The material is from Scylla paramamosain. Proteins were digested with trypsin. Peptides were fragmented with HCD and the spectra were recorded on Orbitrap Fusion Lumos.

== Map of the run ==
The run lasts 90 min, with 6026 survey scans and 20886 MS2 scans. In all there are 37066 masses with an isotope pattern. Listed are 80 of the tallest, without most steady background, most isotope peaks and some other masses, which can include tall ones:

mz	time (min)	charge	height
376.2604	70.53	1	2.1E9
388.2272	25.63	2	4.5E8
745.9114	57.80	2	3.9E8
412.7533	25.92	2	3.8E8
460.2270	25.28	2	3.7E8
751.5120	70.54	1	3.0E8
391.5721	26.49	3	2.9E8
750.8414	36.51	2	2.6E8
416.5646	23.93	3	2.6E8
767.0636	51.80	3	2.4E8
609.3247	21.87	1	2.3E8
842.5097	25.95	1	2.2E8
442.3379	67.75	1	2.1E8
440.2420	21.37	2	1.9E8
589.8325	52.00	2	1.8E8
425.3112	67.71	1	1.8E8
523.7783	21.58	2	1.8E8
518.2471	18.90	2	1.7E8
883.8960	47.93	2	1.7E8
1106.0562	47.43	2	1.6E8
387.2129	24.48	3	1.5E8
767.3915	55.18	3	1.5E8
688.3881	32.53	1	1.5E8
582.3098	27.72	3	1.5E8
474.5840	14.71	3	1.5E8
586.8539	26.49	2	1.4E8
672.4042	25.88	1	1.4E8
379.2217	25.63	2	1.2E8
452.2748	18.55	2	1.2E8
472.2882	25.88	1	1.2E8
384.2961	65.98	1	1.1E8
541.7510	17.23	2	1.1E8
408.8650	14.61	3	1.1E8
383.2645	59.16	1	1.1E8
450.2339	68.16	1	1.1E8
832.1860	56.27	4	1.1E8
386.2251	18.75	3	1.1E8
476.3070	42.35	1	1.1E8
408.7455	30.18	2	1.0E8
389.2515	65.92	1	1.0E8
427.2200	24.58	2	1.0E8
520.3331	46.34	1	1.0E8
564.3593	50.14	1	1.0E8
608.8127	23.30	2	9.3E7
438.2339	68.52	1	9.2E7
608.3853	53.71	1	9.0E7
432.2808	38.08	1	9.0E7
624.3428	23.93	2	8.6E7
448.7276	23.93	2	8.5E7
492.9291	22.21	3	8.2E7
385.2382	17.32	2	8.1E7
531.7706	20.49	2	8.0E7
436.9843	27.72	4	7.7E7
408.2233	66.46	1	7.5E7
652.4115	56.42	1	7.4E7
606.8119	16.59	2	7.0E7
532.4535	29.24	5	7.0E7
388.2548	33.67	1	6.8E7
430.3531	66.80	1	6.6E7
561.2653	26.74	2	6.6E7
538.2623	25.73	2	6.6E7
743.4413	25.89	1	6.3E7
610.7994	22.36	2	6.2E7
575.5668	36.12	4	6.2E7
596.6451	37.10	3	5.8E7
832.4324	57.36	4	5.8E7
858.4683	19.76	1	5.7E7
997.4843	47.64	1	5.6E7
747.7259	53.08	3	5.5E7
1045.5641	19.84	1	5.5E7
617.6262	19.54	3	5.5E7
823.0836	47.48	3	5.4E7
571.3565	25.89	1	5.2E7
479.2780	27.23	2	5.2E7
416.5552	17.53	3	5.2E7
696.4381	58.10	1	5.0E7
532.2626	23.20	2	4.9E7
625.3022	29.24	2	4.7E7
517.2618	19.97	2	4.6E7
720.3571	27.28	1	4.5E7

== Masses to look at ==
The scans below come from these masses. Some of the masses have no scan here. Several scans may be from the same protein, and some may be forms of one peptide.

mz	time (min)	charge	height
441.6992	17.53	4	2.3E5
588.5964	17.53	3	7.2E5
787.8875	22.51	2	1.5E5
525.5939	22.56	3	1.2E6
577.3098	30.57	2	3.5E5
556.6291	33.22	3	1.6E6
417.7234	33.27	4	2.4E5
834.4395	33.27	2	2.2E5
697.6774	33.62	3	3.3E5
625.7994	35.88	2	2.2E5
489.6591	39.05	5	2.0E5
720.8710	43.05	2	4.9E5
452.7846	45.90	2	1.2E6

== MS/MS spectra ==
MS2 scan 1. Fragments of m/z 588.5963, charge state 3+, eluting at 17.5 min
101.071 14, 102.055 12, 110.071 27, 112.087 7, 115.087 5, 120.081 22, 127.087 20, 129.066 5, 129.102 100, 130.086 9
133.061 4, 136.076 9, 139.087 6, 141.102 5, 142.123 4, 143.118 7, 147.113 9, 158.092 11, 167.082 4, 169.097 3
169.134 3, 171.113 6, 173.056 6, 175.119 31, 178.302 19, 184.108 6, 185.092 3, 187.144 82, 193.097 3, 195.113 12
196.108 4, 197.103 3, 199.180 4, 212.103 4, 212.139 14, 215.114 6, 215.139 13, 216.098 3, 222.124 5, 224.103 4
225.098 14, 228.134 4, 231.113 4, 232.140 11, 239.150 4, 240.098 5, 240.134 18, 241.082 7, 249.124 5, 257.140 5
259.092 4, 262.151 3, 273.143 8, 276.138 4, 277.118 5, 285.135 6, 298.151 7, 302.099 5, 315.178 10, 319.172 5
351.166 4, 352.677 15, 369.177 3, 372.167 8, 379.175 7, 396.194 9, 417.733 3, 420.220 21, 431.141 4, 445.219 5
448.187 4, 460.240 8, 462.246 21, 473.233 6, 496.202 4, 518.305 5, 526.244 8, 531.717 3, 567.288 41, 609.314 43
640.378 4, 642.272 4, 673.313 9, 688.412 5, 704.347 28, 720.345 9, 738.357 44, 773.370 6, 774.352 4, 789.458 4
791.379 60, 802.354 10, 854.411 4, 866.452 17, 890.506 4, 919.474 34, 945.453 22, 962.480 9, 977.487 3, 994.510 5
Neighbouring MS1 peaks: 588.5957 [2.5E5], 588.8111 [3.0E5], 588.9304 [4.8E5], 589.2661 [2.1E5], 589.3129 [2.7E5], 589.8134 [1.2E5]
Plausible peptides:
1. M(ox)KGDEEQKEFFM(ox)GR - 90%
What each peak is: 738.357 y_6-CH4SO+; 609.314 y_5-CH4SO+; 175.119 y_1+; 120.081 imm(F); 462.246 y_4-CH4SO+; 866.452 y_7-CH4SO+; 212.139 b_2-CH4SO+; 101.071 imm(Q); 102.055 imm(E); 158.092 y_1-NH3+; 232.140 y_2+; 315.178 y_3-CH4SO+; 802.354 y_6+; 673.313 y_5+; 526.244 y_4+; 379.175 y_3+; 112.087 imm(R-NH3); 215.114 y_2-NH3+; 994.510 y_8-CH4SO+; 276.138 b_2+; 448.187 b_4+; 167.082 b_3++; 642.272 b_6-CH4SO+

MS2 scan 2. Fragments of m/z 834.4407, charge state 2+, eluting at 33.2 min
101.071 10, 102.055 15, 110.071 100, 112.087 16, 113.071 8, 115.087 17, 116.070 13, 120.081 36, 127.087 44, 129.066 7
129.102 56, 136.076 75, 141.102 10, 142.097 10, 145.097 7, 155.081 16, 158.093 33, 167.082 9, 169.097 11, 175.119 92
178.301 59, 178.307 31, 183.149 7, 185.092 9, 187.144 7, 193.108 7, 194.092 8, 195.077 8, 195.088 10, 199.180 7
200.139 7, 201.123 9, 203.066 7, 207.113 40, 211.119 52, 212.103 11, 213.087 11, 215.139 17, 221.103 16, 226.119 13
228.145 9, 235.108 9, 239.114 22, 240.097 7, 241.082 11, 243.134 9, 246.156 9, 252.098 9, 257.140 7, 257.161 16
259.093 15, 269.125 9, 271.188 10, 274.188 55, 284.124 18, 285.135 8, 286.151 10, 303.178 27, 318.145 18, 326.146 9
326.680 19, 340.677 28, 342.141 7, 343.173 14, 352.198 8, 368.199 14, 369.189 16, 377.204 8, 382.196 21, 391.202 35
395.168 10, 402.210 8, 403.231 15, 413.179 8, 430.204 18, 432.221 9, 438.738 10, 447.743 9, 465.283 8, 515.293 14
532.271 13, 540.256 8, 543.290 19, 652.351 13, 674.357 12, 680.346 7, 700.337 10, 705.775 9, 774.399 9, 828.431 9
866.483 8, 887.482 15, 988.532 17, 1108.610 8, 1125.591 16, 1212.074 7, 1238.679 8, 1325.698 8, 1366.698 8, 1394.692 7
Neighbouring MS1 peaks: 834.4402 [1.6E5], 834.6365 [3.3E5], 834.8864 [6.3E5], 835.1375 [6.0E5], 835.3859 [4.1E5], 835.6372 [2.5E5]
Plausible peptides:
1. ARDSIHTLIEEEVR - 99%
What each peak is: 110.071 imm(H); 175.119 y_1+; 274.188 y_2+; 211.119 b_2-NH3+; 391.202 b_7++; 158.093 y_1-NH3+; 382.196 b_7-H2O++; 543.290 b_5+; 430.204 b_4+; 988.532 y_8+; 257.161 y_2-NH3+; 112.087 imm(R-NH3); 1125.591 y_9+; 102.055 imm(E); 403.231 y_3+; 887.482 y_7+; 515.293 a_5+; 343.173 b_3+; 652.351 a_6+; 532.271 y_4+; 438.738 b_8-H2O++; 326.146 b_3-NH3+; 228.145 b_2+; 447.743 b_8++; 774.399 y_6+; 352.198 int IHT; 1325.698 y_11+; 402.210 a_4+; 1238.679 y_10+; 413.179 b_4-NH3+; 465.283 int IHTL; 1366.698 a_12+; 1394.692 b_12+; 680.346 b_6+

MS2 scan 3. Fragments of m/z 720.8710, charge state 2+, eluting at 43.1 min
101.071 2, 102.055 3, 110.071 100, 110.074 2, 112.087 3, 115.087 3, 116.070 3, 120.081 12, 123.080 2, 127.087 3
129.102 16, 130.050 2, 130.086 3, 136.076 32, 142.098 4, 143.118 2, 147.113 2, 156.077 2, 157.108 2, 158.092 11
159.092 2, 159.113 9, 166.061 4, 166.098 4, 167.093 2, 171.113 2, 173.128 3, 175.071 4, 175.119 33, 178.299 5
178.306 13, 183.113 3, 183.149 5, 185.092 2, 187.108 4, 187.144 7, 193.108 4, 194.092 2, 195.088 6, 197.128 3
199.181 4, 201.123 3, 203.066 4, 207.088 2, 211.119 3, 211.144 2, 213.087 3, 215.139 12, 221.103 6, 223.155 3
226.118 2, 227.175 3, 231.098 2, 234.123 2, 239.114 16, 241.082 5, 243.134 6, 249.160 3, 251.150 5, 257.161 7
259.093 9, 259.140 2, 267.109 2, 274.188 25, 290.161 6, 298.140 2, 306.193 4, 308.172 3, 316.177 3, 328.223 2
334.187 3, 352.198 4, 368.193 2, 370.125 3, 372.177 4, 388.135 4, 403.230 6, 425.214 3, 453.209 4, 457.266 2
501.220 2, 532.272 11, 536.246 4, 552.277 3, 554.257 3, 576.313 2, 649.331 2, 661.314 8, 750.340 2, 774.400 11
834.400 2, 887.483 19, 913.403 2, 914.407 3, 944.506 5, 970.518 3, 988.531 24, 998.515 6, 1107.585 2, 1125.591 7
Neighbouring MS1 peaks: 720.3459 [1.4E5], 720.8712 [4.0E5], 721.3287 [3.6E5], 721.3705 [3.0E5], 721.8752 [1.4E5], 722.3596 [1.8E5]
Compared with scan 2, the neutral mass is about 227.14 Da lighter. Shared peaks include that scan's y_1+, y_2+, y_3+, y_4+, y_6+, y_7+, y_8+ and y_9+. Shifted by that mass: that scan's b_4+ to 203.066 (b_2+ here), b_6+ to 453.209 (b_4+ here).
Plausible peptides:
1. DSIHTLIEEEVR - 99%
What each peak is: 110.071 imm(H); 175.119 y_1+; 274.188 y_2+; 988.531 y_8+; 887.483 y_7+; 239.114 int HT; 215.139 int TL; 532.272 y_4+; 774.400 y_6+; 158.092 y_1-NH3+; 259.093 int EE; 661.314 y_5+; 187.144 int TL-CO; 257.161 y_2-NH3+; 1125.591 y_9+; 243.134 int IE; 403.230 y_3+; 221.103 int HT-H2O; 251.150 int IH; 241.082 int EE-H2O; 203.066 b_2+; 388.135 int EEE; 372.177 int IEE; 199.181 int LI-CO; 453.209 b_4+; 175.071 a_2+; 536.246 b_5-H2O+; 352.198 int IHT; 102.055 imm(E); 201.123 int SI; 370.125 int EEE-H2O; 334.187 int IHT-H2O; 223.155 int IH-CO; 227.175 int LI; 425.214 a_4+; 211.119 int HT-CO; 112.087 imm(R-NH3); 183.113 int SI-H2O; 970.518 y_8-H2O+; 554.257 b_5+; 197.128 int TL-H2O; 173.128 int SI-CO; 231.098 int EE-CO; 298.140 b_3-H2O+; 328.223 int TLI; 157.108 y_1-H2O+; 457.266 int TLIE; 649.331 b_6-H2O+; 1107.585 y_9-H2O+; 501.220 int IEEE

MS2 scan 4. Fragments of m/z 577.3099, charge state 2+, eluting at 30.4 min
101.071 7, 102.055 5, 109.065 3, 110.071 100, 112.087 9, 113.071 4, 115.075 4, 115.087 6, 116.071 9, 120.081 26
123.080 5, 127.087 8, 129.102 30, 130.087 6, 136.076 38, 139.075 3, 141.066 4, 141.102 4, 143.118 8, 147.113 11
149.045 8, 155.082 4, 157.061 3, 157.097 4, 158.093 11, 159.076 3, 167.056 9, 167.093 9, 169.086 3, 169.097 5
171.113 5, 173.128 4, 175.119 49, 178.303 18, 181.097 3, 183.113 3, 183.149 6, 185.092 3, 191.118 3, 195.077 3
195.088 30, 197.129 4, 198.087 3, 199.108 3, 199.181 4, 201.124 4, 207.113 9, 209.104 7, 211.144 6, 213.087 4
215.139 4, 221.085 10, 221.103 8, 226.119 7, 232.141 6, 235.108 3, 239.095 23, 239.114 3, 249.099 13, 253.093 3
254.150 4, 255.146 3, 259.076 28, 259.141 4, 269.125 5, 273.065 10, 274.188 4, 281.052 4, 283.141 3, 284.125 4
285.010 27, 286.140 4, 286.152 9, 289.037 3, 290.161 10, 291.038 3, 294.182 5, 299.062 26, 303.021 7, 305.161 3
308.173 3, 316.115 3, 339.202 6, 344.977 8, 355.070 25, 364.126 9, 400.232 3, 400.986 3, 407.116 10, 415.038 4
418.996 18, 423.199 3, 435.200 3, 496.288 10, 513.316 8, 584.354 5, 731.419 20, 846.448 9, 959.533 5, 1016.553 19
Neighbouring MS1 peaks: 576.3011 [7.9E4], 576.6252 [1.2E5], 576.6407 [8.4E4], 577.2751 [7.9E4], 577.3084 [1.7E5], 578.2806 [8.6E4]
Plausible peptides:
1. HGIDFAPIQR - 99%
What each peak is: 110.071 imm(H); 175.119 y_1+; 195.088 b_2+; 120.081 imm(F); 731.419 y_6+; 1016.553 y_9+; 158.093 y_1-NH3+; 290.161 b_3-H2O+; 496.288 y_4-NH3+; 167.093 a_2+; 286.152 y_2-NH3+; 846.448 y_7+; 112.087 imm(R-NH3); 513.316 y_4+; 101.071 imm(Q); 339.202 int PIQ; 959.533 y_8+; 584.354 y_5+; 286.140 int GID; 423.199 b_4+; 308.173 b_3+

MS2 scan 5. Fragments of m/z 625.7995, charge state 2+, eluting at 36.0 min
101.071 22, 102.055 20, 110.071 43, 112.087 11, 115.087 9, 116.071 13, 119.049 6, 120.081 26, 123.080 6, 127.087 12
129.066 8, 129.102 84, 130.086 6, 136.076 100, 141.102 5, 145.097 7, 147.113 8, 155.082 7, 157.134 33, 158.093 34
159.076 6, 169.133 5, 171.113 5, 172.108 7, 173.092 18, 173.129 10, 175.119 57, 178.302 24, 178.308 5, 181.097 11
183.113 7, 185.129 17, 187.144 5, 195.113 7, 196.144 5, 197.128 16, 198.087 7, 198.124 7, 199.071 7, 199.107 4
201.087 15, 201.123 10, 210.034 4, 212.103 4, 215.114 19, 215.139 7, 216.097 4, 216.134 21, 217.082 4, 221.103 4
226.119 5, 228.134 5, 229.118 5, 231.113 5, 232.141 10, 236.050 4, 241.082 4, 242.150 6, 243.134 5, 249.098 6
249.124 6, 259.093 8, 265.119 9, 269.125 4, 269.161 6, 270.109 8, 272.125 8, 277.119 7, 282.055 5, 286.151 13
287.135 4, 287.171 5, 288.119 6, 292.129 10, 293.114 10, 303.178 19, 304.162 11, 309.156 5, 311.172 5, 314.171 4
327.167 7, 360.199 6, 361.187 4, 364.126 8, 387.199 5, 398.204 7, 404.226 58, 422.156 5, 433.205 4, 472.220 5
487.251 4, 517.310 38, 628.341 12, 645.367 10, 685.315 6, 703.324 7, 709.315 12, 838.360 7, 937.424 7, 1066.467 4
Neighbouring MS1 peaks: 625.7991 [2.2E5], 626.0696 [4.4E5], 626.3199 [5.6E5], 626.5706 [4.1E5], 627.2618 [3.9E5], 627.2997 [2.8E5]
Plausible peptides:
1. ALEVEFEEER - 99%
What each peak is: 175.119 y_1+; 158.093 y_1-NH3+; 157.134 a_2+; 120.081 imm(F); 102.055 imm(E); 185.129 b_2+; 286.151 y_2-H2O+; 709.315 y_5+; 112.087 imm(R-NH3); 304.162 y_2+; 838.360 y_6+; 937.424 y_7+; 314.171 b_3+; 433.205 y_3+; 1066.467 y_8+; 287.135 y_2-NH3+
Probable second peptide in the scan: SKAEAESLYQSKYEELQITAGR [z=4] - 216.134 b_2+; 232.141 y_2+; 287.171 b_3+; 303.178 y_3+; 404.226 y_4+; 487.251 b_5+; 517.310 y_5+; 645.367 y_6+; 703.324 b_7+

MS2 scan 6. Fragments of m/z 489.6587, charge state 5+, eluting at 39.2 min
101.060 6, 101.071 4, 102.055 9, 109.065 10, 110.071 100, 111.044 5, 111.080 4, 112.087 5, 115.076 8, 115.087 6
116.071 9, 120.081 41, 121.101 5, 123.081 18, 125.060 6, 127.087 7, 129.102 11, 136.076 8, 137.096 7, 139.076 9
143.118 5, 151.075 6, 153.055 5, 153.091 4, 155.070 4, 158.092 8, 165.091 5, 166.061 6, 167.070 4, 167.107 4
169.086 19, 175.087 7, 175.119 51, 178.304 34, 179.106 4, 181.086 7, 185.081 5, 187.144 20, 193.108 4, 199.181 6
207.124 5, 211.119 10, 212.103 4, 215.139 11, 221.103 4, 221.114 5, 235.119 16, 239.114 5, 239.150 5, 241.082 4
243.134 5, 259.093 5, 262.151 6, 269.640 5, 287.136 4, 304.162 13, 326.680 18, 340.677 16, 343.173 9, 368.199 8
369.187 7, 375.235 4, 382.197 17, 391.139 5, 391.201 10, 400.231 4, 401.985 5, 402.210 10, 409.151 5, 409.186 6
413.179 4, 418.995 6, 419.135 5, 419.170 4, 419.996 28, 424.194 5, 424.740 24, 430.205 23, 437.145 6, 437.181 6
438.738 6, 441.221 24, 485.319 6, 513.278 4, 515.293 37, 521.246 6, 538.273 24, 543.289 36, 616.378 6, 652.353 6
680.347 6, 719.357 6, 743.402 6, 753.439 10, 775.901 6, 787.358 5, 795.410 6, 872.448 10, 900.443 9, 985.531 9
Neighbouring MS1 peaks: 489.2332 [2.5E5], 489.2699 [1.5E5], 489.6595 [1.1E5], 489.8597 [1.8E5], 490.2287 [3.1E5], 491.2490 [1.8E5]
Against scan 2, this peptide measures about 776.39 Da heavier. Recurring here: that scan's b_3+, b_4+, b_5+, b_6+, b_7++ and y_1+.
Plausible peptides:
1. ARDSIHTLIEEEVRSGIPHER - 99%
What each peak is: 110.071 imm(H); 175.119 y_1+; 515.293 a_5+; 543.289 b_5+; 538.273 y_4+; 441.221 y_3+; 430.205 b_4+; 382.197 b_7-H2O++; 340.677 b_6++; 304.162 y_2+; 211.119 b_2-NH3+; 391.201 b_7++; 402.210 a_4+; 343.173 b_3+; 102.055 imm(E); 158.092 y_1-NH3+; 652.353 a_6+; 438.738 b_8-H2O++; 775.901 y_13++; 719.357 y_12++; 795.410 y_7+; 521.246 y_4-NH3+; 680.347 b_6+; 112.087 imm(R-NH3); 269.640 y_4++; 424.194 y_3-NH3+; 221.114 y_3++; 400.231 int VRSG; 413.179 b_4-NH3+; 287.136 y_2-NH3+

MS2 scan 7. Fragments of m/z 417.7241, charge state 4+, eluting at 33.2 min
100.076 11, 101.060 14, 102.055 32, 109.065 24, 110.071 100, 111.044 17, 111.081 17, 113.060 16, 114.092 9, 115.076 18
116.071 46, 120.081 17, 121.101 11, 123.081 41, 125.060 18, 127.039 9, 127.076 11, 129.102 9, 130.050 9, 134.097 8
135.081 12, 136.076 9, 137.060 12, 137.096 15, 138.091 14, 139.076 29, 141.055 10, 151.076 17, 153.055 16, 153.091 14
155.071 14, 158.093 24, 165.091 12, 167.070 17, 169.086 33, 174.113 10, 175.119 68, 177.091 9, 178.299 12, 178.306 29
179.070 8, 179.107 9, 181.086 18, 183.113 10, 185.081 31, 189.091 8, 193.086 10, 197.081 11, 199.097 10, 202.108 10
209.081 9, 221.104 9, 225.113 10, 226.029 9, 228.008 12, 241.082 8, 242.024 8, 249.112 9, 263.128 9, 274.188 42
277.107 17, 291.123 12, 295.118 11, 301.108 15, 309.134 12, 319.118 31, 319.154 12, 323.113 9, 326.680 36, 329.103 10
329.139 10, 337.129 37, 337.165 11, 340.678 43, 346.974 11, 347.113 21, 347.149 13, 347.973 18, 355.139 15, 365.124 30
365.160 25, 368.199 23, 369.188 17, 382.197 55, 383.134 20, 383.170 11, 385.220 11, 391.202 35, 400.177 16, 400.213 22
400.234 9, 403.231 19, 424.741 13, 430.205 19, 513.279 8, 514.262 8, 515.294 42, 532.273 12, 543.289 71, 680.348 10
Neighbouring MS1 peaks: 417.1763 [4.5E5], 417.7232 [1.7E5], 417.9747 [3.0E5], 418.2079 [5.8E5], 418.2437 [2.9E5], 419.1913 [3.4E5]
Same neutral mass as scan 2, in a different charge state and at about the same time. The peaks in common include that scan's b_4+, b_5+, b_6+, b_7++, y_1+, y_2+, y_3+ and y_4+.
Plausible peptides:
1. ARDSIHTLIEEEVR - 99%
What each peak is: 110.071 imm(H); 543.289 b_5+; 175.119 y_1+; 382.197 b_7-H2O++; 340.678 b_6++; 515.294 a_5+; 274.188 y_2+; 391.202 b_7++; 102.055 imm(E); 158.093 y_1-NH3+; 430.205 b_4+; 403.231 y_3+; 532.273 y_4+; 385.220 y_3-H2O+; 680.348 b_6+; 514.262 y_4-H2O+

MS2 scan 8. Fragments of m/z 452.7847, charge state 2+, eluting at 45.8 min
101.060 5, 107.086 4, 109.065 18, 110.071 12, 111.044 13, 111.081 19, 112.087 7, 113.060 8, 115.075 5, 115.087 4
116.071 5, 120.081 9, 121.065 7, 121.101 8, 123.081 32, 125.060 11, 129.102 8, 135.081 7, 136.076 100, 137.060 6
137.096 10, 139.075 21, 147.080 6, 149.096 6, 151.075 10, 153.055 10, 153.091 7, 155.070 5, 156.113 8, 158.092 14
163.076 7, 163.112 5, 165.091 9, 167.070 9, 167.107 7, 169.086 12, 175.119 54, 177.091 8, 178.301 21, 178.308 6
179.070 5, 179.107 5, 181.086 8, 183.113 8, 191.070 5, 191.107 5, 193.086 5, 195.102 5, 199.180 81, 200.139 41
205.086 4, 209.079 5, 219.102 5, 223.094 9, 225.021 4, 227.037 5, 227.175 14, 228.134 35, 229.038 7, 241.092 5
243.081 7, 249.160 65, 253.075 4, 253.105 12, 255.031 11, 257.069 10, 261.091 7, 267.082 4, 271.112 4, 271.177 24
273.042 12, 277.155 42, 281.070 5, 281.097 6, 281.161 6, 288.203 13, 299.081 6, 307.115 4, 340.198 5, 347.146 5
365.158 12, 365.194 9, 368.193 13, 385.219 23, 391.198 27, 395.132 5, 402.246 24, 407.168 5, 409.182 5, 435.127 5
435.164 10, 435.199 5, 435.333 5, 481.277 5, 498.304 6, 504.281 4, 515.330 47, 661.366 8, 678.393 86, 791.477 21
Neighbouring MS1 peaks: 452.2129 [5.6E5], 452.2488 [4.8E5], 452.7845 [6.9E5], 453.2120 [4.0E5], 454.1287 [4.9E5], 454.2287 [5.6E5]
Plausible peptides:
1. LLYLNIR - 95%
What each peak is: 136.076 imm(Y); 678.393 y_5+; 199.180 a_2+; 175.119 y_1+; 515.330 y_4+; 391.198 int YLN; 402.246 y_3+; 271.177 y_2-NH3+; 385.219 y_3-NH3+; 791.477 y_6+; 227.175 b_2+; 158.092 y_1-NH3+; 288.203 y_2+; 661.366 y_5-NH3+; 112.087 imm(R-NH3); 498.304 y_4-NH3+; 504.281 int LYLN

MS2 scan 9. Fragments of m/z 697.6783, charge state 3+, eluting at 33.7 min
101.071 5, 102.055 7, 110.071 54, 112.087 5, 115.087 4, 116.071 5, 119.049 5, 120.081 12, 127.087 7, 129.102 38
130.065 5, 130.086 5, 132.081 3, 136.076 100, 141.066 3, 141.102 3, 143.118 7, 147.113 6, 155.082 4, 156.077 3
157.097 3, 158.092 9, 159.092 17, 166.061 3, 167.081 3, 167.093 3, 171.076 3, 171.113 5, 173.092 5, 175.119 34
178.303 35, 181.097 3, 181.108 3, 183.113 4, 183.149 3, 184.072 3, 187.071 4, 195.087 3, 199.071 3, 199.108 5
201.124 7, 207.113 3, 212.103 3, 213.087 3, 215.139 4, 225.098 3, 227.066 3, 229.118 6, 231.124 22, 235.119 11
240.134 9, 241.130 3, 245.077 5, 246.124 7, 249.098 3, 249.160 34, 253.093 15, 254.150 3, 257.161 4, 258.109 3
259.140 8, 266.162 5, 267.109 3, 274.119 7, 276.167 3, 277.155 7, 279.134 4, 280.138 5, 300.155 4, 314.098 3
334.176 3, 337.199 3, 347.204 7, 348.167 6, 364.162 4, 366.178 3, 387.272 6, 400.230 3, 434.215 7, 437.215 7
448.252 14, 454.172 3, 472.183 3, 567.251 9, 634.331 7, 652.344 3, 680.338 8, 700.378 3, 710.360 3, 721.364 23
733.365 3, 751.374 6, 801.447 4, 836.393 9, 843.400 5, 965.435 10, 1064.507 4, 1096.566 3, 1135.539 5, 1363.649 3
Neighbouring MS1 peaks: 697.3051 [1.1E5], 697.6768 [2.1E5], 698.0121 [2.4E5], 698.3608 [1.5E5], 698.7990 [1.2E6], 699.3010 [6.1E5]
Plausible peptides:
1. YLGEKHDLAVEDSWTATR - 99%
What each peak is: 136.076 imm(Y); 110.071 imm(H); 175.119 y_1+; 249.160 a_2+; 721.364 y_6+; 159.092 imm(W); 253.093 int HD; 448.252 y_4+; 965.435 y_8+; 158.092 y_1-NH3+; 836.393 y_7+; 201.124 int DL-CO; 634.331 y_5+; 102.055 imm(E); 246.124 int SW-CO; 143.118 int LG-CO; 347.204 y_3+; 274.119 int SW; 277.155 b_2+; 437.215 int HDLA; 229.118 int DL; 171.113 int LG; 173.092 int TA; 112.087 imm(R-NH3); 843.400 b_7+; 1135.539 y_10+; 245.077 int ED; 266.162 int KH; 155.082 int TA-H2O; 1064.507 y_9+; 300.155 int LGE; 187.071 int GE; 366.178 int HDL; 276.167 y_2+; 225.098 int HD-CO; 334.176 b_3+; 227.066 int ED-H2O; 710.360 b_6-H2O+; 1363.649 y_12+

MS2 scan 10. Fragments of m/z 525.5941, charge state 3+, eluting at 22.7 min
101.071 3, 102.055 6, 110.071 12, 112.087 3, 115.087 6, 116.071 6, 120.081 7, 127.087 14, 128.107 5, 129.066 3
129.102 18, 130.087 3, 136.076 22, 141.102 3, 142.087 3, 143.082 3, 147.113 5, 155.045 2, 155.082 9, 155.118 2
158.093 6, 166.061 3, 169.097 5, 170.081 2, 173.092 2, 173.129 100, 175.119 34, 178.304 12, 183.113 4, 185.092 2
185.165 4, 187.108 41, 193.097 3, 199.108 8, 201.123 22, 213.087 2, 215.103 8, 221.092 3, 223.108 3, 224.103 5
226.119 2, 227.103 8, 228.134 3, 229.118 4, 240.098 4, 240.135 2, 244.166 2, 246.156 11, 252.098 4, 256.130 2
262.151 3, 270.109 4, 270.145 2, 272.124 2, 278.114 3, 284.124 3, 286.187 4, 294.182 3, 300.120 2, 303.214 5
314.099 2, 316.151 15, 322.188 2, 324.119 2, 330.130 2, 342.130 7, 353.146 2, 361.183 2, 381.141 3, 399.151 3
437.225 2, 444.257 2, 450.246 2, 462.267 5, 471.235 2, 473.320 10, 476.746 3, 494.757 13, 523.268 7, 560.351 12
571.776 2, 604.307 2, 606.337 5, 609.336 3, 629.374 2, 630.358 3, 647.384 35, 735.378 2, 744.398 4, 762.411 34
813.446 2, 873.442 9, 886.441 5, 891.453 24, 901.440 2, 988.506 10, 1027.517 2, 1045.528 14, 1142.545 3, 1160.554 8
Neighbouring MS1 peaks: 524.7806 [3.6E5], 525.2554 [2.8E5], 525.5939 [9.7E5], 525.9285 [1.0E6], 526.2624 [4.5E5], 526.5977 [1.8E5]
Plausible peptides:
1. SLDVDGPEDSSGIKR - 99%
What each peak is: 173.129 a_2+; 187.108 int DV-CO; 647.384 y_6+; 175.119 y_1+; 762.411 y_7+; 891.453 y_8+; 201.123 b_2+; 316.151 b_3+; 1045.528 y_10+; 127.087 int GP-CO; 494.757 y_9++; 560.351 y_5+; 473.320 y_4+; 988.506 y_9+; 155.082 int GP; 873.442 y_8-H2O+; 1160.554 y_11+; 215.103 int DV; 227.103 int PE; 199.108 int PE-CO; 342.130 int PED; 523.268 y_10++; 158.093 y_1-NH3+; 102.055 imm(E); 303.214 y_2+; 270.109 int DGP; 183.113 b_2-H2O+; 744.398 y_7-H2O+; 286.187 y_2-NH3+; 229.118 int LD; 284.124 int GPE; 1142.545 y_11-H2O+; 399.151 int DGPE; 112.087 imm(R-NH3); 630.358 y_6-NH3+; 437.225 y_8-H2O++; 1027.517 y_10-H2O+; 571.776 y_11-H2O++; 330.130 int DVD; 629.374 y_6-H2O+; 324.119 int PED-H2O; 272.124 int VDG

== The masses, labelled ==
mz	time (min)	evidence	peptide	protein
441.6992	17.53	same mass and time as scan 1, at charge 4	M(ox)KGDEEQKEFFM(ox)GR	glutathione transferase (A0AAW0URR1)
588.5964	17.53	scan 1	M(ox)KGDEEQKEFFM(ox)GR	glutathione transferase (A0AAW0URR1)
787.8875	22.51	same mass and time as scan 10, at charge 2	SLDVDGPEDSSGIKR	palmitoyl-protein hydrolase (A0AAW0UNW6)
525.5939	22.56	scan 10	SLDVDGPEDSSGIKR	palmitoyl-protein hydrolase (A0AAW0UNW6)
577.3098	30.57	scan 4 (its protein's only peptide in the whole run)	HGIDFAPIQR	Gamma-interferon-inducible lysosomal thiol reductase (A0AAW0THH6) (rests on one peptide)
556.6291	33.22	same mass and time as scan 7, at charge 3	ARDSIHTLIEEEVR	palmitoyl-protein hydrolase (A0AAW0UNW6)
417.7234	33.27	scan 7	ARDSIHTLIEEEVR	palmitoyl-protein hydrolase (A0AAW0UNW6)
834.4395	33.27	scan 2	ARDSIHTLIEEEVR	palmitoyl-protein hydrolase (A0AAW0UNW6)
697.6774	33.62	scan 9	YLGEKHDLAVEDSWTATR	glutathione transferase (A0AAW0URR1)
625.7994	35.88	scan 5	ALEVEFEEER	glutathione transferase (A0AAW0URR1)
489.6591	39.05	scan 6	ARDSIHTLIEEEVRSGIPHER	palmitoyl-protein hydrolase (A0AAW0UNW6)
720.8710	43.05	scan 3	DSIHTLIEEEVR	palmitoyl-protein hydrolase (A0AAW0UNW6)
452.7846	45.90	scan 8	LLYLNIR	glutathione transferase (A0AAW0URR1)

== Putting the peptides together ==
- Scans 1, 5, 8 and 9: 4 peptides of glutathione transferase (O3P69_001317, A0AAW0URR1). These scans cover residues 5-11, 23-32, 70-87 and 110-123 of its 211 residues.
- Scans 2, 3, 6, 7 and 10: 4 peptides of palmitoyl-protein hydrolase (O3P69_002570, A0AAW0UNW6). These scans cover residues 77-112 of its 225 residues.